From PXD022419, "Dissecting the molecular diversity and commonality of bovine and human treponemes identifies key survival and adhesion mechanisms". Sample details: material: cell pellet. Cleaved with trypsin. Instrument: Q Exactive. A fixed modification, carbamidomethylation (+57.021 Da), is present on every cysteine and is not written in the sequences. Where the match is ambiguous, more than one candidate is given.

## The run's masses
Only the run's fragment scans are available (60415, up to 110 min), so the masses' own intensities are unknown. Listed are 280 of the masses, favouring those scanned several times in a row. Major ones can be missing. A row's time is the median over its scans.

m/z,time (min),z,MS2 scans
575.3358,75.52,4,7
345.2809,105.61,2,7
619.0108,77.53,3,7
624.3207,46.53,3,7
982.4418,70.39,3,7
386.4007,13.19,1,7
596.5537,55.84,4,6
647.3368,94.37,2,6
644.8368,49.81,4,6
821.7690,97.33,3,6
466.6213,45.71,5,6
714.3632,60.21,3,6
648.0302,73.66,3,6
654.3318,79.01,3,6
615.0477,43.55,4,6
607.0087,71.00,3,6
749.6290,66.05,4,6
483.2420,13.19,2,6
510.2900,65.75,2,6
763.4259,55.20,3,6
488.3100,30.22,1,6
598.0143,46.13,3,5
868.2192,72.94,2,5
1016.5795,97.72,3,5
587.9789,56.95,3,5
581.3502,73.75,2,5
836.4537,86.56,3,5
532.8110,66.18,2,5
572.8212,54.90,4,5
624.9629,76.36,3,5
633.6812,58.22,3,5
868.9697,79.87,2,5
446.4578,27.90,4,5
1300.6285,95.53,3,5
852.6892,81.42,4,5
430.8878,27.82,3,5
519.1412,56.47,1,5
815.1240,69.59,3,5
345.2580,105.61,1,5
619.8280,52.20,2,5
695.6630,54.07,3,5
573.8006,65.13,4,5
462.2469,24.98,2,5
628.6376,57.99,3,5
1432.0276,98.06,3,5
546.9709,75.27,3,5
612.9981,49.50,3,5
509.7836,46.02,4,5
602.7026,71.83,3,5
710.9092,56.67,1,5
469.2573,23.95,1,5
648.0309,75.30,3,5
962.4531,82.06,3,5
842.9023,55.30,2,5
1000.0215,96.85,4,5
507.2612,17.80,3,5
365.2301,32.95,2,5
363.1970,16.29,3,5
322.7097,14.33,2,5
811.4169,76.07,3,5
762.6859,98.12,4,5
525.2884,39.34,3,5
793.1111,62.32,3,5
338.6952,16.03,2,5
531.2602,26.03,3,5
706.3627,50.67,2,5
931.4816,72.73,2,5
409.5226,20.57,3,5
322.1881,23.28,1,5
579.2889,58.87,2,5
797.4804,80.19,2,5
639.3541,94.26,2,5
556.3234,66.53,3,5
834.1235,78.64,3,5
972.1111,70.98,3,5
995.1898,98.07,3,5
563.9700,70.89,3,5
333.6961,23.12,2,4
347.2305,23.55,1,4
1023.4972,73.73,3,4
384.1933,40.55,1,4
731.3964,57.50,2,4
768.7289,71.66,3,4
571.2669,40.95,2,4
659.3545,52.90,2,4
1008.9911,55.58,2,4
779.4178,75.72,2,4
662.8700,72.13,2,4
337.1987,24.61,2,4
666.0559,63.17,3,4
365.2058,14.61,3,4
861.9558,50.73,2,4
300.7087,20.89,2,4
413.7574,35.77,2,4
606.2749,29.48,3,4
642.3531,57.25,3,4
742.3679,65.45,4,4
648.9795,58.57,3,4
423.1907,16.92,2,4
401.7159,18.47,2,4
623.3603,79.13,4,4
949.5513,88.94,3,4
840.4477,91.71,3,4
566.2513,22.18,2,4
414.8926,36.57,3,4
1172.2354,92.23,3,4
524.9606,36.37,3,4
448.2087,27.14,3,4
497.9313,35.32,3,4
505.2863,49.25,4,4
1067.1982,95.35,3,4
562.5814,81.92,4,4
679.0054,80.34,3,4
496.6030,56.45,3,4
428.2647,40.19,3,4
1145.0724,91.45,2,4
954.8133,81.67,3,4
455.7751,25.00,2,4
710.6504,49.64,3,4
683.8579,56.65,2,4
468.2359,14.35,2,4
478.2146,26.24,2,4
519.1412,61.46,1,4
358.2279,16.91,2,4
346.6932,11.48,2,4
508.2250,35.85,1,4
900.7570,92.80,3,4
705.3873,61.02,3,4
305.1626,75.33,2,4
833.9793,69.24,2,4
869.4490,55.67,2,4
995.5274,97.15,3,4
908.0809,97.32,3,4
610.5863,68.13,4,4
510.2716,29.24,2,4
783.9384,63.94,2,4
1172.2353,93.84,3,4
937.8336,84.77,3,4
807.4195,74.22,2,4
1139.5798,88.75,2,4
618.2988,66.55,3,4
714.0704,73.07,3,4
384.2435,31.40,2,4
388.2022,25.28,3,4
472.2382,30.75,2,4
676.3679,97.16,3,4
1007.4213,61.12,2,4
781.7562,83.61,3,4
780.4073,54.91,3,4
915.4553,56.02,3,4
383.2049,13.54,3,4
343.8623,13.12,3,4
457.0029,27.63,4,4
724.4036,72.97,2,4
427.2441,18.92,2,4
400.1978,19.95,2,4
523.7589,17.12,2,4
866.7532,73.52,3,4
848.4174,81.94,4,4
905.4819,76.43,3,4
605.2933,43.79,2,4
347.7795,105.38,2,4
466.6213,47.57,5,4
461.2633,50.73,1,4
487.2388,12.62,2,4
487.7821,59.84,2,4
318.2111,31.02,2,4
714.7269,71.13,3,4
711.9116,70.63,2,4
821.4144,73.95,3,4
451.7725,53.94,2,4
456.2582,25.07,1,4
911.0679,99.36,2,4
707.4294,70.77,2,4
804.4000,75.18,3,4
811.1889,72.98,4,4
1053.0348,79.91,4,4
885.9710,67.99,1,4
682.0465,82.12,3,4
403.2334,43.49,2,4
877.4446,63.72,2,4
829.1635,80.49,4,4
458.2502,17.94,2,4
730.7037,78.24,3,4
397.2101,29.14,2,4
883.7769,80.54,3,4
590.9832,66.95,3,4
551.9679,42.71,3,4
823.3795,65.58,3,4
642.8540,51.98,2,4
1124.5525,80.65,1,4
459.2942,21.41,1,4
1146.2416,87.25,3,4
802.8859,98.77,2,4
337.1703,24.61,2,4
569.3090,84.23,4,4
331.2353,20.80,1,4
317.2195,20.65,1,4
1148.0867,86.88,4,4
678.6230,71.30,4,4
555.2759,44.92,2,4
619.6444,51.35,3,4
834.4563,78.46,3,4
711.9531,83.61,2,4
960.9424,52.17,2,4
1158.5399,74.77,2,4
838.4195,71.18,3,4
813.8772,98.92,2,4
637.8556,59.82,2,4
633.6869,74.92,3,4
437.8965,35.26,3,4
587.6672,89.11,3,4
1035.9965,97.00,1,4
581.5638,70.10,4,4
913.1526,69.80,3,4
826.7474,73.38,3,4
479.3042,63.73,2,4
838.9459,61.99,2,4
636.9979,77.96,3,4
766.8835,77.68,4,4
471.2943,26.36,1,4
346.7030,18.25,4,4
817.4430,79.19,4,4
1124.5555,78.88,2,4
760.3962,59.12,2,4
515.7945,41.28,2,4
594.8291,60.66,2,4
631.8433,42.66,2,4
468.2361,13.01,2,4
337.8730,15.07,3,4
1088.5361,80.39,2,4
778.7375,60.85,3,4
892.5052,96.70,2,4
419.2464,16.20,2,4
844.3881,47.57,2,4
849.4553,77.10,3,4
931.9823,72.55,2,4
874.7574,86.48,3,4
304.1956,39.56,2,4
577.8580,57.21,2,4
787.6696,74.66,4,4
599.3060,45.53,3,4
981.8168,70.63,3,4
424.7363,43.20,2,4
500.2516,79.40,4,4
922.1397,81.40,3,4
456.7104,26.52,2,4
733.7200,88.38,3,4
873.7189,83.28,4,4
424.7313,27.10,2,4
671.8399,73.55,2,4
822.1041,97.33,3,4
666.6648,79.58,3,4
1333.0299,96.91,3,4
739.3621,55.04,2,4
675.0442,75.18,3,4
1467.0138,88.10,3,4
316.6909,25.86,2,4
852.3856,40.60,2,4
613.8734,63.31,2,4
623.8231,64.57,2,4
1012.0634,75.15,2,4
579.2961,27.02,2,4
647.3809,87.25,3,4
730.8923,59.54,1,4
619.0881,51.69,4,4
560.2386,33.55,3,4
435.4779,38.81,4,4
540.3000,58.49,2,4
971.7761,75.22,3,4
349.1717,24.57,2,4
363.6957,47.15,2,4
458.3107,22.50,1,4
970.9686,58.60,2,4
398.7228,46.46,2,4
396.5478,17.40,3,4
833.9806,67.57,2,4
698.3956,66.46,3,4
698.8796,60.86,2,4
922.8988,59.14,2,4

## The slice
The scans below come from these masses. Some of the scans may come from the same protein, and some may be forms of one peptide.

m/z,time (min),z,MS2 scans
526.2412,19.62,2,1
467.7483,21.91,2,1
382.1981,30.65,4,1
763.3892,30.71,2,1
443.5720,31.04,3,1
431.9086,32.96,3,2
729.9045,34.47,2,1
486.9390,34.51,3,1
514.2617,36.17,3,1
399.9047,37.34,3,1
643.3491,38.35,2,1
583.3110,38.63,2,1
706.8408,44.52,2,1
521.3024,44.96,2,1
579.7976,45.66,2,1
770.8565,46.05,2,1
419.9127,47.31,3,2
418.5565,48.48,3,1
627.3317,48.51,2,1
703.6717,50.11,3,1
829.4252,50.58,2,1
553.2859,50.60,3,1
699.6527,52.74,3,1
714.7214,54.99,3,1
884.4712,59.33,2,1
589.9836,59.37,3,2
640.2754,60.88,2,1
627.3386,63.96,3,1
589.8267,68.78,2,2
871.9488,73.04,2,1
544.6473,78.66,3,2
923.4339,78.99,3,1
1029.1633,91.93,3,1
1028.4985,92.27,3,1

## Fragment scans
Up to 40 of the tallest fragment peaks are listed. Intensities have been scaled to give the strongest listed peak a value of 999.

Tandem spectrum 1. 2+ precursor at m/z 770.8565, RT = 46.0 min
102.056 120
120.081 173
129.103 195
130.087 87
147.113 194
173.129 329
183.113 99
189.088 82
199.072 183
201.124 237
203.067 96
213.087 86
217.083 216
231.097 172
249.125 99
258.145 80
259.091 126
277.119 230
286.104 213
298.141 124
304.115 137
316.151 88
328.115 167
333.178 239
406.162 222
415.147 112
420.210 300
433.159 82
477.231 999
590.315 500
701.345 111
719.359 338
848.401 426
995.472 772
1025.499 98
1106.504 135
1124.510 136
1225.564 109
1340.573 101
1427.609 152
Ions assigned: imm(E) at 102.056, imm(F) at 120.081, y1-18 at 129.103, y1-17 at 130.087, y1 at 147.113, a2 at 173.129, b2-18 at 183.113, int. DT-28 at 189.088, int. DT-18 at 199.072, b2 at 201.124, int. SD at 203.067, int. TE-18 at 213.087, int. DT at 217.083, int. TE at 231.097, int. EF-28 at 249.125, y2-18 at 258.145, int. EE at 259.091, int. EF at 277.119, int. SDT-18 at 286.104, b3-18 at 298.141, int. SDT at 304.115, b3 at 316.151, y3 at 333.178, int. EFE at 406.162, y4 at 420.210, int. SDTE at 433.159, y5 at 477.231, y6 at 590.315, y7-18 at 701.345, y7 at 719.359, y8 at 848.401, y9 at 995.472, y10-18 at 1106.504, y10 at 1124.510, y11 at 1225.564, y13 at 1427.609
Leading candidate: LSDTEFEEIGSGEK
Confidence: 99%
From: Leucine--tRNA ligase (leuS, A0A0B7GWS5, Treponema phagedenis)

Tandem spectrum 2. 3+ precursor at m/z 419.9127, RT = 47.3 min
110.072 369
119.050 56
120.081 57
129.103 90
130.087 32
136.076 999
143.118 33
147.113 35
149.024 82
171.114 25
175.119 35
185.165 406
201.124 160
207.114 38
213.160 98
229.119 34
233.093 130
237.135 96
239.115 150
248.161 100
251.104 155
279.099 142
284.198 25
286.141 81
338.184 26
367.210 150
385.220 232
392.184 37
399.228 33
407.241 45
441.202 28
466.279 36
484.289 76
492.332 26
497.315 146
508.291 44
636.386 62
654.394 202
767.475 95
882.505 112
Ions assigned: imm(H) at 110.072, y1-18 at 129.103, y1-17 at 130.087, imm(Y) at 136.076, int. LG-28 at 143.118, y1 at 147.113, int. LG at 171.114, a2 at 185.165, int. DL-28 at 201.124, b2 at 213.160, int. DL at 229.119, int. VH at 237.135, int. HT at 239.115, y2 at 248.161, int. YD-28 at 251.104, int. YD at 279.099, int. LGL at 284.198, int. DLG at 286.141, int. VHT at 338.184, y3-18 at 367.210, y3 at 385.220, int. LYD at 392.184, int. DLGL at 399.228, int. GLVH at 407.241, y4-18 at 466.279, y4 at 484.289, y6-18 at 636.386, y6 at 654.394, y7 at 767.475, y8 at 882.505
Leading candidate: VLYDLGLVHTK
Confidence: 99%
From: Leucine--tRNA ligase (leuS, A0A0B7GWS5, Treponema phagedenis)

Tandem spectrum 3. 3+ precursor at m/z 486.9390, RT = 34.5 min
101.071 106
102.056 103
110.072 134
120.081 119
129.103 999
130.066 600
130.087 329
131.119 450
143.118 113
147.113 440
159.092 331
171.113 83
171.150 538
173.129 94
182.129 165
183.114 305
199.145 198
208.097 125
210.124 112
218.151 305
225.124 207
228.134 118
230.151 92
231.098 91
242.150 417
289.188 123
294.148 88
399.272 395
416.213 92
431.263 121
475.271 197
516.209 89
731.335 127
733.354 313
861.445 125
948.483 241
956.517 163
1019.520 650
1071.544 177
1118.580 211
Ions assigned: imm(Q) at 101.071, imm(E) at 102.056, y1-18 at 129.103, y1-17 at 130.087, int. VA-28 at 143.118, y1 at 147.113, imm(W) at 159.092, int. VA at 171.113, int. VV-28 at 171.150, int. VV at 199.145, y2 at 218.151, b2-17 at 225.124, int. QV at 228.134, b2 at 242.150, y3 at 289.188, y5-17^2 at 294.148, int. ASKE at 416.213, y4 at 475.271, int. EEWA at 516.209, y6 at 733.354, y7 at 861.445, y8 at 948.483, y9 at 1019.520, y10 at 1118.580
Leading candidate: IQVVASKEEWAAK
Confidence: 99%
From: Leucine--tRNA ligase (leuS, A0A0B7GWS5, Treponema phagedenis)

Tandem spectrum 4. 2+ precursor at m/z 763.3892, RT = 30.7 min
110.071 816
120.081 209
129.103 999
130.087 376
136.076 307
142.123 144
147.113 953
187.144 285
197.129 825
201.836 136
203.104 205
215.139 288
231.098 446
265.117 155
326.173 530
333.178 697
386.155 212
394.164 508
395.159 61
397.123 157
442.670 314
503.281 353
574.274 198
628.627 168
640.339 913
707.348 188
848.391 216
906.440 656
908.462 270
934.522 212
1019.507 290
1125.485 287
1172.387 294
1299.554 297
Ions assigned: imm(H) at 110.071, y1-18 at 129.103, y1-17 at 130.087, imm(Y) at 136.076, y1 at 147.113, a2 at 187.144, b2-18 at 197.129, int. TE-28 at 203.104, b2 at 215.139, int. TE at 231.098, b3-18 at 326.173, y3 at 333.178, y5 at 503.281, y6 at 640.339, y8 at 906.440
Leading candidate: ITEYLHEHGIGEK
Confidence: 99%
From: Leucine--tRNA ligase (leuS, A0A0B7GWS5, Treponema phagedenis)

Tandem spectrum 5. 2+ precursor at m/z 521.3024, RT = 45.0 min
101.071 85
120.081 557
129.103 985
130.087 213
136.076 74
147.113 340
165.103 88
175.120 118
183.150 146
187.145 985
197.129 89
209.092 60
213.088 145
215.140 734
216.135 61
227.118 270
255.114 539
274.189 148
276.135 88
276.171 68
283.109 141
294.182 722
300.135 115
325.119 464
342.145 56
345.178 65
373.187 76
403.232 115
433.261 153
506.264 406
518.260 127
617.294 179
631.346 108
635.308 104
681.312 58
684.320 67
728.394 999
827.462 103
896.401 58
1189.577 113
Ions assigned: y1 at 175.120, a2 at 187.145, b2-18 at 197.129, b2 at 215.140, y2 at 274.189, y3 at 403.232, y4 at 518.260, y5 at 631.346, y6 at 728.394, y7 at 827.462
Leading candidate: TLVPIDEVR
Confidence: 99%
From: Leucine--tRNA ligase (leuS, A0A0B7GWS5, Treponema phagedenis)

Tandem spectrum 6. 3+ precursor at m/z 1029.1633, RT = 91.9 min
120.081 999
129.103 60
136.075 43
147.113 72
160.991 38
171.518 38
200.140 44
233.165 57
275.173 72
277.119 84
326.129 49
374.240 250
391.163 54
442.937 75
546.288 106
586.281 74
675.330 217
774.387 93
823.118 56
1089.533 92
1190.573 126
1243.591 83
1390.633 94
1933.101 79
Ions assigned: imm(F) at 120.081, y1-18 at 129.103, y1 at 147.113, y2-18 at 200.140, a2 at 233.165, y3 at 275.173, int. FE at 277.119, int. GMH at 326.129, y4 at 374.240, int. FEN at 391.163, y6 at 546.288, b5 at 586.281, y7 at 675.330, y8 at 774.387, y11 at 1089.533, y12 at 1190.573, b11 at 1243.591, b12 at 1390.633
Leading candidate: LFGMHINLDDSFFENLTDSLVEGDVGAK isolated at M+2
Confidence: 70%
Other candidates: LFGMHINLDDSFFEN[+0.9840]LTDSLVEGDVGAK isolated at M+1 (prob. 15%); something else (prob. 15%)
Either deamidation, or the instrument picked a heavier isotope.
From: Signal recognition particle-docking protein FtsY (ftsY, A0A0B7GXF9, Treponema phagedenis)

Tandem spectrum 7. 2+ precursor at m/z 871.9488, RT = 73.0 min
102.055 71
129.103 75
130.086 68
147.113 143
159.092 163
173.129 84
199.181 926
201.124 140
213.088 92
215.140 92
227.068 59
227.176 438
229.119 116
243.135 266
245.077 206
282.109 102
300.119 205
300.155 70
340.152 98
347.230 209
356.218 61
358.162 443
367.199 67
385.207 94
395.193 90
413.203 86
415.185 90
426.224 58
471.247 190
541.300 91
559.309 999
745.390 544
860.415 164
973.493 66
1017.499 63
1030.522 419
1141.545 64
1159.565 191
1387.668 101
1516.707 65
Ions assigned: imm(E) at 102.055, y1-18 at 129.103, y1-17 at 130.086, y1 at 147.113, imm(W) at 159.092, int. SI-28 at 173.129, a2 at 199.181, int. SI at 201.124, int. PD at 213.088, int. LE-28 at 215.140, int. ED-18 at 227.068, b2 at 227.176, int. DL at 229.119, int. LE at 243.135, int. ED at 245.077, int. PDS-18 at 282.109, int. PDS at 300.119, int. LEG at 300.155, int. LED-18 at 340.152, y3 at 347.230, b3 at 356.218, int. LED at 358.162, int. PDSI at 413.203, int. DLEG at 415.185, b4 at 471.247, y5-18 at 541.300, y5 at 559.309, y6 at 745.390, y7 at 860.415, y8 at 973.493, y9 at 1030.522, y10-18 at 1141.545, y10 at 1159.565, y12 at 1387.668, y13 at 1516.707
Leading candidate: LLEDLEGLDWPDSIK
Confidence: 99%
From: Leucine--tRNA ligase (leuS, A0A0B7GWS5, Treponema phagedenis)

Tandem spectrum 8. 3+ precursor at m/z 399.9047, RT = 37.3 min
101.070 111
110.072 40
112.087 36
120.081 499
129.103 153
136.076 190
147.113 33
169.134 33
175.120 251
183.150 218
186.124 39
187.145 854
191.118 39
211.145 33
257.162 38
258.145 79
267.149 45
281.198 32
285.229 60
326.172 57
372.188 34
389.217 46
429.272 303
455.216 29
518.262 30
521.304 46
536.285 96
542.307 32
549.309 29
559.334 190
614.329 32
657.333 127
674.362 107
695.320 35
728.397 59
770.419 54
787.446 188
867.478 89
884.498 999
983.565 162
Compared with scan 5, the neutral mass is about 156.10 Da heavier. Recurring here: that scan's y1. Shifted by that mass: scan 5's y3 to 559.334 (y4 here), y4 to 674.362 (y5 here), y5 to 787.446 (y6 here), y6 to 884.498 (y7 here), y7 to 983.565 (y8 here).
Ions assigned: imm(R-17) at 112.087, y1 at 175.120, int. PI-28 at 183.150, a2 at 187.145, int. PI at 211.145, int. PID at 326.172, int. PIDE at 455.216, y4-17 at 542.307, y4 at 559.334, y5-17 at 657.333, y5 at 674.362, y6-17 at 770.419, y6 at 787.446, b8 at 867.478, y7 at 884.498, y8 at 983.565
Leading candidate: TLVPIDEVRR
Confidence: 99%
From: Leucine--tRNA ligase (leuS, A0A0B7GWS5, Treponema phagedenis)

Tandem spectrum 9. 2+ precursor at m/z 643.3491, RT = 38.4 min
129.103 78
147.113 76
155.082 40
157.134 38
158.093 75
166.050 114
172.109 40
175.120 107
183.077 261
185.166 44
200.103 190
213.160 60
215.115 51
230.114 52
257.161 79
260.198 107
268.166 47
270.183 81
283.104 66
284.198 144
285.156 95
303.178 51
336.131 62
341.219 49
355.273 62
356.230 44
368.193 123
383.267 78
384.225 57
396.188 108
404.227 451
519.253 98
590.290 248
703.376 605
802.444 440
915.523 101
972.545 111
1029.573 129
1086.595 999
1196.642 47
Ions assigned: y1-17 at 158.093, a2 at 172.109, y1 at 175.120, b2-17 at 183.077, int. LV-28 at 185.166, b2 at 200.103, int. LV at 213.160, y2-17 at 215.115, int. TAG at 230.114, int. GLV at 270.183, int. VLA at 284.198, int. GGGL at 285.156, y3 at 303.178, int. GLVL at 383.267, y4 at 404.227, y5 at 519.253, y6 at 590.290, y7 at 703.376, y8 at 802.444, y9 at 915.523, y10 at 972.545, y11 at 1029.573, y12 at 1086.595, y13-18 at 1196.642
Leading candidate: AQGGGLVLADTAGR
Confidence: 98%
From: Signal recognition particle-docking protein FtsY (ftsY, A0A0B7GXF9, Treponema phagedenis)

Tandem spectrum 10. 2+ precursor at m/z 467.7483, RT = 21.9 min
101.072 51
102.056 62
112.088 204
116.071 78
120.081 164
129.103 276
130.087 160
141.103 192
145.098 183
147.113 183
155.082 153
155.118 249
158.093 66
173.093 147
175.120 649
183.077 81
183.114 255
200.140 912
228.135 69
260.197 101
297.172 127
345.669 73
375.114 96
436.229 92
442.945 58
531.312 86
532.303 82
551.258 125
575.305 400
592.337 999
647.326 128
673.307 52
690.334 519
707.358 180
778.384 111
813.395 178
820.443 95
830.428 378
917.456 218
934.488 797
Ions assigned: imm(R-17) at 112.088, imm(F) at 120.081, y1-17 at 158.093, y1 at 175.120, a2 at 200.140, b2 at 228.135, y5-17^2 at 345.669, y4-17 at 575.305, y4 at 592.337, y5-17 at 690.334, y5 at 707.358, y6 at 820.443, precursor at 934.488
Leading candidate: NIDNFRR
Confidence: 99%
From: Leucine--tRNA ligase (leuS, A0A0B7GWS5, Treponema phagedenis)

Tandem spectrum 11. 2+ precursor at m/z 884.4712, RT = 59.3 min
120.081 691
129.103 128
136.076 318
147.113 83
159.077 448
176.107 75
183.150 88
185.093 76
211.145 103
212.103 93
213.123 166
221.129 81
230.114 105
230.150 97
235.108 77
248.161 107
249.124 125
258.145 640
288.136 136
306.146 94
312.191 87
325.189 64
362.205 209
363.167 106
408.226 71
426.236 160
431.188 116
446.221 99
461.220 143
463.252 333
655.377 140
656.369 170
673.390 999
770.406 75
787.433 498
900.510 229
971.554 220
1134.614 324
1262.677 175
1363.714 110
Ions assigned: imm(F) at 120.081, y1-18 at 129.103, imm(Y) at 136.076, y1 at 147.113, b2 at 159.077, int. PL-28 at 183.150, int. PL at 211.145, int. NP at 212.103, int. FT-28 at 221.129, int. TGA at 230.114, a3 at 230.150, int. AY at 235.108, y2 at 248.161, int. FT at 249.124, b3 at 258.145, int. FTG-18 at 288.136, int. FTG at 306.146, int. PLT at 312.191, int. INP at 325.189, y3 at 362.205, int. GAYA at 363.167, int. NPLT at 426.236, y4-17 at 446.221, y4 at 463.252, y6-18 at 655.377, y6-17 at 656.369, y6 at 673.390, y7-17 at 770.406, y7 at 787.433, y8 at 900.510, y9 at 971.554, y10 at 1134.614, y12 at 1262.677, y13 at 1363.714
Leading candidate: TGVFTGAYAINPLTNTK
Confidence: 99%
From: Leucine--tRNA ligase (leuS, A0A0B7GWS5, Treponema phagedenis)

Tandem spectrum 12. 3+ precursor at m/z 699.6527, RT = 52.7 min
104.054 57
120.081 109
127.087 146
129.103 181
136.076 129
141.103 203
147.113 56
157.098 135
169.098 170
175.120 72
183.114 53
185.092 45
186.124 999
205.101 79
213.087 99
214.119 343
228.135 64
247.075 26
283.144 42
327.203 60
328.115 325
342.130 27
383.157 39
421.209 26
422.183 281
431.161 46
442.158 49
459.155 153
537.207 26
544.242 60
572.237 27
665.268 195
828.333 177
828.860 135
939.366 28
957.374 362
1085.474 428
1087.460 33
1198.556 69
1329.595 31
Ions assigned: imm(M) at 104.054, imm(Y) at 136.076, y1 at 175.120, int. PD-28 at 185.092, a2 at 186.124, int. PD at 213.087, b2 at 214.119, int. IN at 228.135, int. DM at 247.075, b3 at 327.203, int. PDD at 328.115, int. KEY at 421.209, y3 at 422.183, int. NPDD at 442.158, int. PDDM at 459.155, y4 at 537.207, int. PDDMI at 572.237, y6 at 665.268, y7 at 828.333, y14^2 at 828.860, y8-18 at 939.366, y8 at 957.374, y9 at 1085.474, y10 at 1198.556, y11 at 1329.595
Leading candidate: NVINPDDMIKEYGADSCR
Confidence: 99%
From: Leucine--tRNA ligase (leuS, A0A0B7GWS5, Treponema phagedenis)

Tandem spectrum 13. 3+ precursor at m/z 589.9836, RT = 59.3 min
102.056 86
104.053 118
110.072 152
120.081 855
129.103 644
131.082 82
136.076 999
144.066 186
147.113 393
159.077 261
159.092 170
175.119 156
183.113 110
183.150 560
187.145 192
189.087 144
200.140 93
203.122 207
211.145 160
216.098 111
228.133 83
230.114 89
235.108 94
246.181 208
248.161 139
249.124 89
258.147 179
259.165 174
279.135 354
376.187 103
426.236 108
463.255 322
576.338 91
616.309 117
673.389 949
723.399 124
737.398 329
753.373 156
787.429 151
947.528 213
The same neutral mass as scan 11, at another charge and at about the same time. Recurring here: that scan's b2, b3, y1, y2, y4, y6 and y7.
Ions assigned: imm(F) at 120.081, y1-18 at 129.103, a2 at 131.082, imm(Y) at 136.076, y1 at 147.113, b2 at 159.077, int. PL-28 at 183.150, int. IN-28 at 200.140, int. PL at 211.145, int. TN at 216.098, int. IN at 228.133, int. TGA at 230.114, int. AY at 235.108, y2 at 248.161, int. FT at 249.124, b3 at 258.147, int. NPLT at 426.236, y4 at 463.255, y5 at 576.338, b7-18 at 616.309, y6 at 673.389, y7 at 787.429
Leading candidate: TGVFTGAYAINPLTNTK
Confidence: 99%
From: Leucine--tRNA ligase (leuS, A0A0B7GWS5, Treponema phagedenis)

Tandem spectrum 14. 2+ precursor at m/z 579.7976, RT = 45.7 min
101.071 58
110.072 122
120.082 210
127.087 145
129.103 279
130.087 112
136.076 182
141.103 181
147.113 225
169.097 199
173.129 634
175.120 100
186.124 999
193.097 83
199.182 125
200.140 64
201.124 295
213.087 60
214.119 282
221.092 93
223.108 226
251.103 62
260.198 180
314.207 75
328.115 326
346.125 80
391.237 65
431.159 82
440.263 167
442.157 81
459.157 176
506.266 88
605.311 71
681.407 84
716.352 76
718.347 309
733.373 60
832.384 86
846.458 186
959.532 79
Against scan 12, this peptide measures about 938.36 Da lighter. The peaks in common include scan 12's b2. Moved by the same mass: scan 12's y9 to 147.113 (y1 here), y10 to 260.198 (y2 here), y11 to 391.237 (y3 here).
Ions assigned: y1-18 at 129.103, y1-17 at 130.087, y1 at 147.113, a2 at 186.124, b2 at 214.119, y2 at 260.198, int. PDD at 328.115, y3 at 391.237, int. NPDD at 442.157, int. PDDM at 459.157, y4 at 506.266, y6 at 718.347, y7 at 832.384
Leading candidate: NVINPDDMIK
Confidence: 99%
From: Leucine--tRNA ligase (leuS, A0A0B7GWS5, Treponema phagedenis)
Another precursor seems to contribute: SIILQTEDLK (2+), giving b2 at 201.124, b3 at 314.207, y5 at 605.311, y6 at 733.373, y7 at 846.458

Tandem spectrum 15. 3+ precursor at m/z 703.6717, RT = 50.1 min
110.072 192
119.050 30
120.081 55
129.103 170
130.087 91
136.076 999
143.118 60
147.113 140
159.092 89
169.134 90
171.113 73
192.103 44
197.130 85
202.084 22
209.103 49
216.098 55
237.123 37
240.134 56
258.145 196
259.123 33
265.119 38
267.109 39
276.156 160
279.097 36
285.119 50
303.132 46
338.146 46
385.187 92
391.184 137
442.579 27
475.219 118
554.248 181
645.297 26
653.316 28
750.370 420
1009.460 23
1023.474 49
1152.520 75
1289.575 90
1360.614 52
Ions assigned: imm(H) at 110.072, y1-18 at 129.103, y1-17 at 130.087, imm(Y) at 136.076, a2 at 143.118, y1 at 147.113, imm(W) at 159.092, int. PV-28 at 169.134, b2 at 171.113, int. PV at 197.130, int. NS at 202.084, int. AH at 209.103, int. TN at 216.098, int. YT-28 at 237.123, y2-18 at 258.145, int. YT at 265.119, int. HE at 267.109, y2 at 276.156, int. YD at 279.097, int. TNS-18 at 285.119, int. TNS at 303.132, int. AHE at 338.146, y3 at 391.184, int. PVYD at 475.219, y4 at 554.248, y10^2 at 645.297, y5 at 653.316, y6 at 750.370, y8 at 1023.474, y9 at 1152.520, y10 at 1289.575, y11 at 1360.614
Leading candidate: LGYTNSIAHESWPVYDEK
Confidence: 99%
From: Leucine--tRNA ligase (leuS, A0A0B7GWS5, Treponema phagedenis)

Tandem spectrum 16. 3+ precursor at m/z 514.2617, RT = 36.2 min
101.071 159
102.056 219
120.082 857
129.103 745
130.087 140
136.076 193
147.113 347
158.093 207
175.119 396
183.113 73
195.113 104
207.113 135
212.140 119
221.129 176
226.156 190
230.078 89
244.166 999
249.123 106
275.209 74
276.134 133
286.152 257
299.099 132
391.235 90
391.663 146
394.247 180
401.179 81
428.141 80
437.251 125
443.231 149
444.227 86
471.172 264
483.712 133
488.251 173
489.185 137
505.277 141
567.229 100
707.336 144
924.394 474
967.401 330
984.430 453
Ions assigned: imm(Q) at 101.071, imm(E) at 102.056, imm(F) at 120.082, y1-18 at 129.103, y1-17 at 130.087, y1 at 147.113, b2-18 at 212.140, y2-18 at 226.156, y2 at 244.166, y3 at 391.235, b4-17 at 488.251, b4 at 505.277, y6 at 707.336
Leading candidate: KTFQVTEDNSFPK
Confidence: 90%
From: Leucine--tRNA ligase (leuS, A0A0B7GWS5, Treponema phagedenis)

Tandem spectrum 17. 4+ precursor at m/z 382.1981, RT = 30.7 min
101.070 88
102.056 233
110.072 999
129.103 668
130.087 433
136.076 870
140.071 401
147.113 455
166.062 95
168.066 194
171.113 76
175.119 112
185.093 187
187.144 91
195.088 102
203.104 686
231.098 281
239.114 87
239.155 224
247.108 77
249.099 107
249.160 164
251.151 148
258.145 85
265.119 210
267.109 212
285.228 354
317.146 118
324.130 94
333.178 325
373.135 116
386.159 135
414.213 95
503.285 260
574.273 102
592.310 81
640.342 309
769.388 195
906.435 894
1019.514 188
Same neutral mass as scan 4, in a different charge state and at about the same time. The peaks in common include scan 4's y1, y3, y5, y6 and y8.
Ions assigned: imm(E) at 102.056, imm(H) at 110.072, y1-18 at 129.103, y1-17 at 130.087, imm(Y) at 136.076, y1 at 147.113, int. GI at 171.113, a2 at 187.144, int. HG at 195.088, int. TE-28 at 203.104, int. TE at 231.098, int. HE-28 at 239.114, int. HE-18 at 249.099, int. LH at 251.151, y2-18 at 258.145, int. HE at 267.109, int. EHG at 324.130, y3 at 333.178, int. YLH at 414.213, y5 at 503.285, y6 at 640.342, y7 at 769.388, y8 at 906.435, y9 at 1019.514
Leading candidate: ITEYLHEHGIGEK
Confidence: 99%
From: Leucine--tRNA ligase (leuS, A0A0B7GWS5, Treponema phagedenis)

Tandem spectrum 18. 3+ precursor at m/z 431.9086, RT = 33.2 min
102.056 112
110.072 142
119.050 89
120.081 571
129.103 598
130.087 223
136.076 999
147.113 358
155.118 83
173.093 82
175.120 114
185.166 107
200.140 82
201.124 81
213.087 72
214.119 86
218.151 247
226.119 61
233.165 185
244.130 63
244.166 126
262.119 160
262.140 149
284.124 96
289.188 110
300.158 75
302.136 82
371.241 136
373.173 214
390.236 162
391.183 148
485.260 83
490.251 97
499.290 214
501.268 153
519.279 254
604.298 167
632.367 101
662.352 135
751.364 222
Ions assigned: imm(E) at 102.056, y1-18 at 129.103, y1-17 at 130.087, imm(Y) at 136.076, y1 at 147.113, int. TA at 173.093, b2 at 200.140, y2-17 at 201.124, y2 at 218.151, int. TAA-18 at 226.119, int. TAA at 244.130, int. ETA-18 at 284.124, y3 at 289.188, int. AVE at 300.158, int. ETA at 302.136, int. ETAA at 373.173, y4 at 390.236, b5 at 499.290, y5-18 at 501.268, y5 at 519.279, y6 at 632.367, b6 at 662.352
Leading candidate: KAVEAYIETAAK
Confidence: 99%
From: Leucine--tRNA ligase (leuS, A0A0B7GWS5, Treponema phagedenis)

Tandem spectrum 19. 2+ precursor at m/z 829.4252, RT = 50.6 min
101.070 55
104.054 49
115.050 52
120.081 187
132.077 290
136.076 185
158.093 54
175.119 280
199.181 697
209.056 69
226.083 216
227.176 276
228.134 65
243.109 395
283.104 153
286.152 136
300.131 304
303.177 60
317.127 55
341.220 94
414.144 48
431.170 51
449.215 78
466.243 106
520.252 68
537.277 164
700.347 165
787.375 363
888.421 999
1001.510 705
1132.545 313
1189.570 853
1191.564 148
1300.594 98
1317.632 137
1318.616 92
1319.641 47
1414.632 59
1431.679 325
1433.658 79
Ions assigned: imm(Q) at 101.070, imm(M) at 104.054, imm(Y) at 136.076, y1-17 at 158.093, y1 at 175.119, a2 at 199.181, b2 at 227.176, int. IN at 228.134, int. NQ at 243.109, y2-17 at 286.152, int. NQG at 300.131, y2 at 303.177, int. QGM at 317.127, b3 at 341.220, int. NQGM at 431.170, y3-17 at 449.215, y3 at 466.243, y4-17 at 520.252, y4 at 537.277, y5 at 700.347, y6 at 787.375, y7 at 888.421, y8 at 1001.510, y9 at 1132.545, y10 at 1189.570, y11-17 at 1300.594, y11 at 1317.632, y12-17 at 1414.632, y12 at 1431.679
Leading candidate: LINQGMITSYAYQR
Confidence: 99%
From: Leucine--tRNA ligase (leuS, A0A0B7GWS5, Treponema phagedenis)

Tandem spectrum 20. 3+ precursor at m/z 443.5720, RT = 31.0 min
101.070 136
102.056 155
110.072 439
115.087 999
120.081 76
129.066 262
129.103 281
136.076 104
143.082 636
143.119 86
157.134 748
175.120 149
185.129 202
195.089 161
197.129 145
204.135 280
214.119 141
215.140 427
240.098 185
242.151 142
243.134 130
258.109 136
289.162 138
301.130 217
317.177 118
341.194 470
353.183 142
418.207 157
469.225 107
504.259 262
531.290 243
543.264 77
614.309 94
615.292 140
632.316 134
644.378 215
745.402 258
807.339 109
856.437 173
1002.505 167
Ions assigned: imm(Q) at 101.070, imm(E) at 102.056, imm(H) at 110.072, a2 at 115.087, y1-18 at 129.103, imm(Y) at 136.076, b2 at 143.082, int. AI-28 at 157.134, int. AI at 185.129, int. HG at 195.089, y2 at 204.135, b3 at 214.119, int. IE-28 at 215.140, int. EQ-18 at 240.098, int. QL at 242.151, int. IE at 243.134, int. EQ at 258.109, int. YH at 301.130, y3 at 341.194, y4 at 504.259, y5-17 at 615.292, y5 at 632.316, y6 at 745.402, y7-17 at 856.437, y8 at 1002.505
Leading candidate: AAAIEQLQYHGK
Confidence: 99%
From: Signal recognition particle-docking protein FtsY (ftsY, A0A0B7GXF9, Treponema phagedenis)

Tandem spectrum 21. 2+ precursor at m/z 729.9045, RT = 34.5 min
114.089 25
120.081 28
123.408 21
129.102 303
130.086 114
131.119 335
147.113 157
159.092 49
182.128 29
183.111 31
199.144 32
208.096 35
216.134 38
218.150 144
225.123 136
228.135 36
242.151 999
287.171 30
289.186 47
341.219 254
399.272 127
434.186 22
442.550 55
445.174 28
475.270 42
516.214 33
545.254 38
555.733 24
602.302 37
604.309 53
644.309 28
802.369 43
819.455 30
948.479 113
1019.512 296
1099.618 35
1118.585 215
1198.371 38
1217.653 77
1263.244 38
The same neutral mass as scan 3, in a different charge state and at about the same time. Shared peaks include that scan's b2, y1, y2, y3, y4, y8, y9 and y10.
Ions assigned: y1-18 at 129.102, y1-17 at 130.086, y1 at 147.113, imm(W) at 159.092, int. VV at 199.144, int. SK at 216.134, y2 at 218.150, b2-17 at 225.123, int. QV at 228.135, b2 at 242.151, int. ASK at 287.171, y3 at 289.186, b3 at 341.219, int. EEW at 445.174, y4 at 475.270, y5 at 604.309, y8 at 948.479, y9 at 1019.512, y10 at 1118.585, y11 at 1217.653
Leading candidate: IQVVASKEEWAAK
Confidence: 99%
From: Leucine--tRNA ligase (leuS, A0A0B7GWS5, Treponema phagedenis)

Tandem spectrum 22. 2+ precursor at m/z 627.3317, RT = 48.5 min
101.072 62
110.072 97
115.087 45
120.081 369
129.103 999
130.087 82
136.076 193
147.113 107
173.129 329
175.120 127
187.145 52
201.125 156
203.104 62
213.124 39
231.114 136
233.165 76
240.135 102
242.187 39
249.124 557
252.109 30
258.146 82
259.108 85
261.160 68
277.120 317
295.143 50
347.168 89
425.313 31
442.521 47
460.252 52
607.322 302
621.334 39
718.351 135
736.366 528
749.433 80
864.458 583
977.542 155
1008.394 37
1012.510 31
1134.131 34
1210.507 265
Ions assigned: imm(F) at 120.081, int. FI-28 at 233.165, int. KE-18 at 240.135, int. IK at 242.187, a2 at 249.124, int. KE at 258.146, b2-18 at 259.108, int. FI at 261.160, b2 at 277.120, y3 at 347.168, y4 at 460.252, y5 at 607.322, y6-18 at 718.351, y6 at 736.366, y7 at 864.458, y8 at 977.542
Leading candidate: EFIKEFIGRD
Confidence: 99%
From: Signal recognition particle-docking protein FtsY (ftsY, A0A0B7GXF9, Treponema phagedenis)

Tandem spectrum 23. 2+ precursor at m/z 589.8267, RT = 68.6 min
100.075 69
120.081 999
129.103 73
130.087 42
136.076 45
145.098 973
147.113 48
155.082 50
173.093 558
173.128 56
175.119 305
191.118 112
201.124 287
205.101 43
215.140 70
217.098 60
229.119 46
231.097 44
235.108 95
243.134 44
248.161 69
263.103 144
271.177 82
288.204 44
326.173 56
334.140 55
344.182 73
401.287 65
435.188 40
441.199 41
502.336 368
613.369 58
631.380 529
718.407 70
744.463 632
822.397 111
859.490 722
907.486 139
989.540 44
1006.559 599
Ions assigned: imm(F) at 120.081, a2 at 145.098, b2-18 at 155.082, b2 at 173.093, y1 at 175.119, int. DI-28 at 201.124, int. TL at 215.140, int. DI at 229.119, int. ET at 231.097, int. FD-28 at 235.108, int. IE at 243.134, int. FD at 263.103, y2-17 at 271.177, y2 at 288.204, int. IET-18 at 326.173, int. AFD at 334.140, int. IET at 344.182, y3 at 401.287, b4 at 435.188, y4 at 502.336, y5-18 at 613.369, y5 at 631.380, y6 at 744.463, y7 at 859.490, y8-17 at 989.540, y8 at 1006.559
Leading candidate: TAFDIETLLR
Confidence: 99%
From: Signal recognition particle-docking protein FtsY (ftsY, A0A0B7GXF9, Treponema phagedenis)

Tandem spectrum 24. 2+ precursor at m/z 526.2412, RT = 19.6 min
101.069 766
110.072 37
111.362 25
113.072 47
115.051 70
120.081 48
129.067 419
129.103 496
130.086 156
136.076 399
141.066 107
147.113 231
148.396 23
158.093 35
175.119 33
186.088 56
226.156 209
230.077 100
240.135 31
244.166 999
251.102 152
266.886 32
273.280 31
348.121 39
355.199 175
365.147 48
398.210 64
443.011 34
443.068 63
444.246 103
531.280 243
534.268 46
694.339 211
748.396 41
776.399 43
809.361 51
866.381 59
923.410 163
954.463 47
Ions assigned: int. GG at 115.051, b2 at 129.067, y1-18 at 129.103, y1-17 at 130.086, imm(Y) at 136.076, y1 at 147.113, a3 at 158.093, b3 at 186.088, y2-18 at 226.156, int. GGD at 230.077, y2 at 244.166, int. YS at 251.102, y3-18 at 355.199, y4 at 444.246, y5 at 531.280, y6 at 694.339, y7 at 809.361, y8 at 866.381, y9 at 923.410
Leading candidate: GAGGDYSAEPK
Confidence: 99%
From: Leucine--tRNA ligase (leuS, A0A0B7GWS5, Treponema phagedenis)

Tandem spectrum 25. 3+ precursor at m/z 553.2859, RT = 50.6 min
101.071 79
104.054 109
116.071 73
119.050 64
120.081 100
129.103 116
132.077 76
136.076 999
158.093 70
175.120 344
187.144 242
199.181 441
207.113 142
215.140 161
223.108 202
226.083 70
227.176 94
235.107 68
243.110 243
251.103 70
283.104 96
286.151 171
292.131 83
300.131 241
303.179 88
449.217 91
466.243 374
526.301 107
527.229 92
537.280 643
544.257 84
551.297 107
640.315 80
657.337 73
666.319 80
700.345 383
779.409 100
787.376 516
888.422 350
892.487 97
The same neutral mass as scan 19, in a different charge state and at about the same time. Shared peaks include scan 19's b2, y1, y2, y3, y4, y5, y6 and y7.
Ions assigned: imm(Q) at 101.071, imm(M) at 104.054, imm(Y) at 136.076, y1-17 at 158.093, y1 at 175.120, int. IT-28 at 187.144, a2 at 199.181, int. YA-28 at 207.113, int. IT at 215.140, int. SY-28 at 223.108, b2 at 227.176, int. YA at 235.107, int. NQ at 243.110, int. SY at 251.103, y2-17 at 286.151, int. YQ at 292.131, int. NQG at 300.131, y2 at 303.179, y3-17 at 449.217, y3 at 466.243, b5 at 526.301, y4 at 537.280, b6-17 at 640.315, b6 at 657.337, y5 at 700.345, y6 at 787.376, y7 at 888.422
Leading candidate: LINQGMITSYAYQR
Confidence: 99%
From: Leucine--tRNA ligase (leuS, A0A0B7GWS5, Treponema phagedenis)

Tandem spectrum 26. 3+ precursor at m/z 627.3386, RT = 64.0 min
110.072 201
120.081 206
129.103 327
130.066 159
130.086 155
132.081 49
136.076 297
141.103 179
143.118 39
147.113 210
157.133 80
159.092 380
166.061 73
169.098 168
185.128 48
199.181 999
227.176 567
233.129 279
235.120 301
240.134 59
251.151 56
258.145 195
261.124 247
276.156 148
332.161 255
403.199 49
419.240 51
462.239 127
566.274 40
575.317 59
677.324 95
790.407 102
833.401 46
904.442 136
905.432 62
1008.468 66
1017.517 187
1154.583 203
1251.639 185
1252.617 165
Ions assigned: imm(H) at 110.072, y1-18 at 129.103, y2-17^2 at 130.066, y1-17 at 130.086, imm(Y) at 136.076, int. AP-28 at 141.103, y1 at 147.113, int. LA-28 at 157.133, imm(W) at 159.092, int. AP at 169.098, int. LA at 185.128, a2 at 199.181, b2 at 227.176, int. PY-28 at 233.129, int. PH at 235.120, int. HL at 251.151, y2-18 at 258.145, int. PY at 261.124, y2 at 276.156, int. APY at 332.161, int. APYA at 403.199, int. APHL at 419.240, y3 at 462.239, int. PYAPH at 566.274, y4 at 575.317, int. PHLAEE at 677.324, y6 at 833.401, y7 at 904.442, y8 at 1017.517, y9 at 1154.583, y10 at 1251.639
Leading candidate: LLAPYAPHLAEELWEK
Confidence: 99%
From: Leucine--tRNA ligase (leuS, A0A0B7GWS5, Treponema phagedenis)

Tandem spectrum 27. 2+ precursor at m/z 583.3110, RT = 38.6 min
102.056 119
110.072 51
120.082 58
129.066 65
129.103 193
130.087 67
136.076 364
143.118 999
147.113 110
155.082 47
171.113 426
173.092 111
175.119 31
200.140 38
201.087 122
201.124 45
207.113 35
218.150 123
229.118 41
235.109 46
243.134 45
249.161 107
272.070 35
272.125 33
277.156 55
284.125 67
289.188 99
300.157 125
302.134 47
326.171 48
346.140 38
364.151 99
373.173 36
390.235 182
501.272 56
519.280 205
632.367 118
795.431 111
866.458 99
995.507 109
Compared with scan 18, this peptide measures about 128.10 Da lighter. Shared peaks include that scan's y1, y2, y3, y4, y5 and y6.
Ions assigned: imm(E) at 102.056, y1-18 at 129.103, y1-17 at 130.087, imm(Y) at 136.076, a2 at 143.118, y1 at 147.113, int. TA-18 at 155.082, b2 at 171.113, int. TA at 173.092, y2-18 at 200.140, int. EA at 201.087, y2-17 at 201.124, int. AY-28 at 207.113, y2 at 218.150, int. VE at 229.118, int. AY at 235.109, int. IE at 243.134, int. YI-28 at 249.161, int. YI at 277.156, int. ETA-18 at 284.125, y3 at 289.188, b3 at 300.157, int. ETA at 302.134, int. EAY-18 at 346.140, int. EAY at 364.151, int. ETAA at 373.173, y4 at 390.235, y5-18 at 501.272, y5 at 519.280, y6 at 632.367, y7 at 795.431, y8 at 866.458, y9 at 995.507
Leading candidate: AVEAYIETAAK
Confidence: 99%
From: Leucine--tRNA ligase (leuS, A0A0B7GWS5, Treponema phagedenis)

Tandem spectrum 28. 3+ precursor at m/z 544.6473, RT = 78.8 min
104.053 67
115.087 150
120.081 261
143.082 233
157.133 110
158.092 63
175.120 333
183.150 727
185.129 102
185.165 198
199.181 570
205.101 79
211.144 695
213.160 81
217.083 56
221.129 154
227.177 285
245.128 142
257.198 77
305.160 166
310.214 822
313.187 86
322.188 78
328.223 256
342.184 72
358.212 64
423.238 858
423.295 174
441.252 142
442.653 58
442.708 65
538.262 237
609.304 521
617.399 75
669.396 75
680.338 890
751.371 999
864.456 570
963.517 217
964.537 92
Ions assigned: imm(M) at 104.053, int. AA-28 at 115.087, imm(F) at 120.081, int. AA at 143.082, int. LA-28 at 157.133, y1-17 at 158.092, y1 at 175.120, int. PI-28 at 183.150, int. LA at 185.129, int. IV-28 at 185.165, a2 at 199.181, int. PI at 211.144, int. IV at 213.160, int. DT at 217.083, b2 at 227.177, y2-17 at 305.160, b3-18 at 310.214, y2 at 322.188, b3 at 328.223, int. MPI at 342.184, y3 at 423.238, int. PIVL at 423.295, b4-18 at 441.252, y4 at 538.262, y5 at 609.304, b6 at 669.396, y6 at 680.338, y7 at 751.371, y8 at 864.456, y9 at 963.517
Leading candidate: ILTMPIVLAAADTFR
Confidence: 99%
From: Signal recognition particle-docking protein FtsY (ftsY, A0A0B7GXF9, Treponema phagedenis)

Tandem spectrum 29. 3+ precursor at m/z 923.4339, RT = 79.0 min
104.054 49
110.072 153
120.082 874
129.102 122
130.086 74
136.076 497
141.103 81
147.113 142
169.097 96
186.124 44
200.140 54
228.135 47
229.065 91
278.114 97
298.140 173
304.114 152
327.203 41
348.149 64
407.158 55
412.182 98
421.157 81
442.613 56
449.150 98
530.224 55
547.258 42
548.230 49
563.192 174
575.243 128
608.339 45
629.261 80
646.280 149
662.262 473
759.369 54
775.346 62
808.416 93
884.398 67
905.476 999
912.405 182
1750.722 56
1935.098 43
Ions assigned: imm(M) at 104.054, imm(H) at 110.072, imm(F) at 120.082, y1-18 at 129.102, y1-17 at 130.086, imm(Y) at 136.076, int. PA-28 at 141.103, y1 at 147.113, int. PA at 169.097, b2 at 229.065, int. YN at 278.114, int. PAE at 298.140, int. NVL at 327.203, int. ENY at 407.158, int. PAEN at 412.182, a4 at 421.157, b4 at 449.150, b5 at 563.192, int. PAENY at 575.243, y5 at 608.339, int. PAENYA at 646.280, b6 at 662.262, b7 at 775.346, y7 at 808.416, y8 at 905.476, b8 at 912.405, b16 at 1750.722
Leading candidate: MN[-17.0265]GYNVLHPMGFDSFGLPAENYAIK
Confidence: 35%
Other candidates: something else (prob. 65%)
From: Leucine--tRNA ligase (leuS, A0A0B7GWS5, Treponema phagedenis), if the peptide is right

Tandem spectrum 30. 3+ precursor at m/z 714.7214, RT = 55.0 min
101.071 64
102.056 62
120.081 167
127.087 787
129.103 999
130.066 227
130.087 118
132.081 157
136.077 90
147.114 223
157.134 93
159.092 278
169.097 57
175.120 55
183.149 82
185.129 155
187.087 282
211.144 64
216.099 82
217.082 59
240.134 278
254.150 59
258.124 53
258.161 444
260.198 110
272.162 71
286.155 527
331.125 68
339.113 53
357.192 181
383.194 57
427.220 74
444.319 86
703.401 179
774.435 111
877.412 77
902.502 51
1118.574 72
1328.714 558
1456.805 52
Ions assigned: imm(Q) at 101.071, imm(E) at 102.056, y1-18 at 129.103, y1-17 at 130.087, y1 at 147.114, int. AL-28 at 157.134, imm(W) at 159.092, int. PL-28 at 183.149, int. AL at 185.129, int. PL at 211.144, int. AGS at 216.099, int. SE at 217.082, int. ALS-18 at 254.150, int. WA at 258.124, a2 at 258.161, y2 at 260.198, int. ALS at 272.162, b2 at 286.155, int. AGSD at 331.125, b3 at 357.192, int. PLTD at 427.220, y4 at 444.319, y7 at 703.401, y8 at 774.435, y9 at 902.502, y11 at 1118.574, y13 at 1328.714, y14 at 1456.805
Leading candidate: VWALSEKPLTDQAGSDALIK
Confidence: 99%
From: Leucine--tRNA ligase (leuS, A0A0B7GWS5, Treponema phagedenis)

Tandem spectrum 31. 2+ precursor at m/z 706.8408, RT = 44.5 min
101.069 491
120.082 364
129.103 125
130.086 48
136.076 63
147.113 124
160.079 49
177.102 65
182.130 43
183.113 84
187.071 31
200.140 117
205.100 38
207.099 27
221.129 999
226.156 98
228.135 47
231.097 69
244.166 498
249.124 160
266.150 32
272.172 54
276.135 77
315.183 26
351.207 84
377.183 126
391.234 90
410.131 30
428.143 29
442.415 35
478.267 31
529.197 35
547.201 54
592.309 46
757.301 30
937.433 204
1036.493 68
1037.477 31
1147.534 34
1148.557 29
Against scan 16, this peptide measures about 128.10 Da lighter. The peaks in common include scan 16's y1, y2 and y3. Moved by the same mass: scan 16's b4 to 377.183 (b3 here).
Ions assigned: imm(F) at 120.082, y1-18 at 129.103, y1-17 at 130.086, y1 at 147.113, int. QV-28 at 200.140, a2 at 221.129, y2-18 at 226.156, int. QV at 228.135, int. TE at 231.097, y2 at 244.166, b2 at 249.124, int. FQ at 276.135, b3 at 377.183, y3 at 391.234, y4 at 478.267, y5 at 592.309, y8 at 937.433, y9 at 1036.493, y10-17 at 1147.534
Leading candidate: TFQVTEDNSFPK
Confidence: 99%
From: Leucine--tRNA ligase (leuS, A0A0B7GWS5, Treponema phagedenis)

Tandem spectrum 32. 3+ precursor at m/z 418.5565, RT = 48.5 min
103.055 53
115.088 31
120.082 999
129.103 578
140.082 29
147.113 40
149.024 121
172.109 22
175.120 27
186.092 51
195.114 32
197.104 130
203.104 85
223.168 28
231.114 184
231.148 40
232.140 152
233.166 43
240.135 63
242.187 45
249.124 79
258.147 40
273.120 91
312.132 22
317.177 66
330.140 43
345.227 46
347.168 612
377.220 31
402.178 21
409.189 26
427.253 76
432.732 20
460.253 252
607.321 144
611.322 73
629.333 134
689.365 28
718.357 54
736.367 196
The same neutral mass as scan 22, at another charge and at about the same time. Recurring here: scan 22's y3, y4, y5 and y6.
Ions assigned: imm(F) at 120.082, int. KE-18 at 240.135, int. IK at 242.187, a2 at 249.124, int. KE at 258.147, y2-17 at 273.120, y3-17 at 330.140, y3 at 347.168, y7^2 at 432.732, y4 at 460.253, y5 at 607.321, b5-18 at 629.333, y6-18 at 718.357, y6 at 736.367
Leading candidate: EFIKEFIGRD
Confidence: 99%
From: Signal recognition particle-docking protein FtsY (ftsY, A0A0B7GXF9, Treponema phagedenis)

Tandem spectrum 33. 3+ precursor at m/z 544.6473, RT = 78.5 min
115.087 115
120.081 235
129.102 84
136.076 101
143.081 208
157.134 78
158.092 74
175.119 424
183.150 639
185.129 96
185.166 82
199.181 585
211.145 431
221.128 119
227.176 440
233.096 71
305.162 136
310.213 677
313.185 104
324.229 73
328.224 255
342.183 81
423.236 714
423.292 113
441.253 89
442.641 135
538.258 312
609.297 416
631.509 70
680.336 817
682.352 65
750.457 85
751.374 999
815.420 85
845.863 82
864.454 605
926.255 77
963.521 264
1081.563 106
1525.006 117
The same precursor as scan 28 and at about the same time. Recurring here: that scan's y1, y3, y4, y5, y6, y7, y8 and y9.
Ions assigned: int. AA-28 at 115.087, imm(F) at 120.081, int. AA at 143.081, int. LA-28 at 157.134, y1-17 at 158.092, y1 at 175.119, int. PI-28 at 183.150, int. LA at 185.129, a2 at 199.181, int. PI at 211.145, b2 at 227.176, int. TM at 233.096, y2-17 at 305.162, b3-18 at 310.213, b3 at 328.224, int. MPI at 342.183, y3 at 423.236, b4-18 at 441.253, y4 at 538.258, y5 at 609.297, y6 at 680.336, b7-18 at 750.457, y7 at 751.374, y8 at 864.454, y9 at 963.521
Leading candidate: ILTMPIVLAAADTFR
Confidence: 99%
From: Signal recognition particle-docking protein FtsY (ftsY, A0A0B7GXF9, Treponema phagedenis)

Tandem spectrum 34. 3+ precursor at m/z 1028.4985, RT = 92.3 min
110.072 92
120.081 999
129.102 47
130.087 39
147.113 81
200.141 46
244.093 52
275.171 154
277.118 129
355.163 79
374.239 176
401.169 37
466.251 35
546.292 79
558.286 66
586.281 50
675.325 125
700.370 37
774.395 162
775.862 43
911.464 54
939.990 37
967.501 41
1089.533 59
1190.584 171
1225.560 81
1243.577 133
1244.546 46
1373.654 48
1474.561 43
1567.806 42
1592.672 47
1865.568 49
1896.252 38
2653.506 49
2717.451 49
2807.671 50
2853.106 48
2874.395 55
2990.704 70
Ions assigned: imm(H) at 110.072, imm(F) at 120.081, y1-18 at 129.102, y1-17 at 130.087, y1 at 147.113, y2-18 at 200.141, int. EN at 244.093, y3 at 275.171, int. FE at 277.118, y4 at 374.239, int. VEGD at 401.169, y6 at 546.292, a5 at 558.286, b5 at 586.281, y7 at 675.325, y8 at 774.395, y11 at 1089.533, y12 at 1190.584, b11-18 at 1225.560, b11 at 1243.577
Leading candidate: LFGMHINLDDSFFENLTDSLVEGDVGAK
Confidence: 90%
From: Signal recognition particle-docking protein FtsY (ftsY, A0A0B7GXF9, Treponema phagedenis)

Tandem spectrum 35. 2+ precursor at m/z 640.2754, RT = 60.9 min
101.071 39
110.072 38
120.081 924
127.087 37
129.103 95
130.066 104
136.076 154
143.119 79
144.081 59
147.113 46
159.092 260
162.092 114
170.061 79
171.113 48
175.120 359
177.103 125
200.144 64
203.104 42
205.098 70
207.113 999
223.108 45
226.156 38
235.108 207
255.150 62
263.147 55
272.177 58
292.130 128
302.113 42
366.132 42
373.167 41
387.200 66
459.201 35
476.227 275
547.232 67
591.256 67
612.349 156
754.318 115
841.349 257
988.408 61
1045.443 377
Ions assigned: imm(F) at 120.081, imm(Y) at 136.076, imm(W) at 159.092, y1 at 175.120, int. FG-28 at 177.103, int. FG at 205.098, a2 at 207.113, b2 at 235.108, b3 at 292.130, int. DW at 302.113, int. SYD at 366.132, y3-17 at 459.201, y3 at 476.227, y4 at 591.256, y5 at 754.318, y6 at 841.349, y8 at 1045.443
Leading candidate: SFGFSYDWDR
Confidence: 99%
From: Leucine--tRNA ligase (leuS, A0A0B7GWS5, Treponema phagedenis)

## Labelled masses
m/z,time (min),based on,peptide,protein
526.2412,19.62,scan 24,GAGGDYSAEPK,leuS
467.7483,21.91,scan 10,NIDNFRR,leuS
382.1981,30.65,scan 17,ITEYLHEHGIGEK,leuS
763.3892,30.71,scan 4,ITEYLHEHGIGEK,leuS
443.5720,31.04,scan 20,AAAIEQLQYHGK,ftsY
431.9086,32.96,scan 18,KAVEAYIETAAK,leuS
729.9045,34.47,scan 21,IQVVASKEEWAAK,leuS
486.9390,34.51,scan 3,IQVVASKEEWAAK,leuS
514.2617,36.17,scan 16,KTFQVTEDNSFPK,leuS
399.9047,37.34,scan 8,TLVPIDEVRR,leuS
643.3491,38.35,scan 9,AQGGGLVLADTAGR,ftsY
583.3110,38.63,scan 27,AVEAYIETAAK,leuS
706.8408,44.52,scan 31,TFQVTEDNSFPK,leuS
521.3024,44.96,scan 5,TLVPIDEVR,leuS
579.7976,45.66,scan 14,NVINPDDMIK,leuS
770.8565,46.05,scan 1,LSDTEFEEIGSGEK,leuS
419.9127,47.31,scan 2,VLYDLGLVHTK,leuS
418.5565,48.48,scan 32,EFIKEFIGRD,ftsY
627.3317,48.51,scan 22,EFIKEFIGRD,ftsY
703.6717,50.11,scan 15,LGYTNSIAHESWPVYDEK,leuS
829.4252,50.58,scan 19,LINQGMITSYAYQR,leuS
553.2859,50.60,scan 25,LINQGMITSYAYQR,leuS
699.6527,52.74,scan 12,NVINPDDMIKEYGADSCR,leuS
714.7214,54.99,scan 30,VWALSEKPLTDQAGSDALIK,leuS
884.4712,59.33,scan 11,TGVFTGAYAINPLTNTK,leuS
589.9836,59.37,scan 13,TGVFTGAYAINPLTNTK,leuS
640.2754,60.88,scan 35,SFGFSYDWDR,leuS
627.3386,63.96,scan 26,LLAPYAPHLAEELWEK,leuS
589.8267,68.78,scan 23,TAFDIETLLR,ftsY
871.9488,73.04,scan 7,LLEDLEGLDWPDSIK,leuS
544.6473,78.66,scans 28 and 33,ILTMPIVLAAADTFR,ftsY
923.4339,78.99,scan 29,MN[-17.0265]GYNVLHPMGFDSFGLPAENYAIK (only a guess),"leuS, if the peptide is right"
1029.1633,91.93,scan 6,LFGMHINLDDSFFENLTDSLVEGDVGAK isolated at M+2 (uncertain),ftsY
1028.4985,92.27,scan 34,LFGMHINLDDSFFENLTDSLVEGDVGAK,ftsY

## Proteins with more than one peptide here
- Scans 1, 2, 3, 4, 5, 7, 8, 10, 11, 12, 13, 14, 15, 16, 17, 18, 19, 21, 24, 25, 26, 27, 30, 31 and 35: 21 peptides of Leucine--tRNA ligase (leuS, A0A0B7GWS5, Treponema phagedenis). These scans cover residues 21-33, 107-113, 117-126, 205-219, 285-296, 310-326, 366-389, 416-428, 569-579, 585-598, 602-625, 639-656, 686-705 and 754-787 of its 854 residues. Scan 29 may belong here too.
- Scans 6, 9, 20, 22, 23, 28, 32, 33 and 34: 6 peptides of Signal recognition particle-docking protein FtsY (ftsY, A0A0B7GXF9, Treponema phagedenis). These scans cover residues 13-50, 115-141, 169-182 and 283-292 of its 292 residues.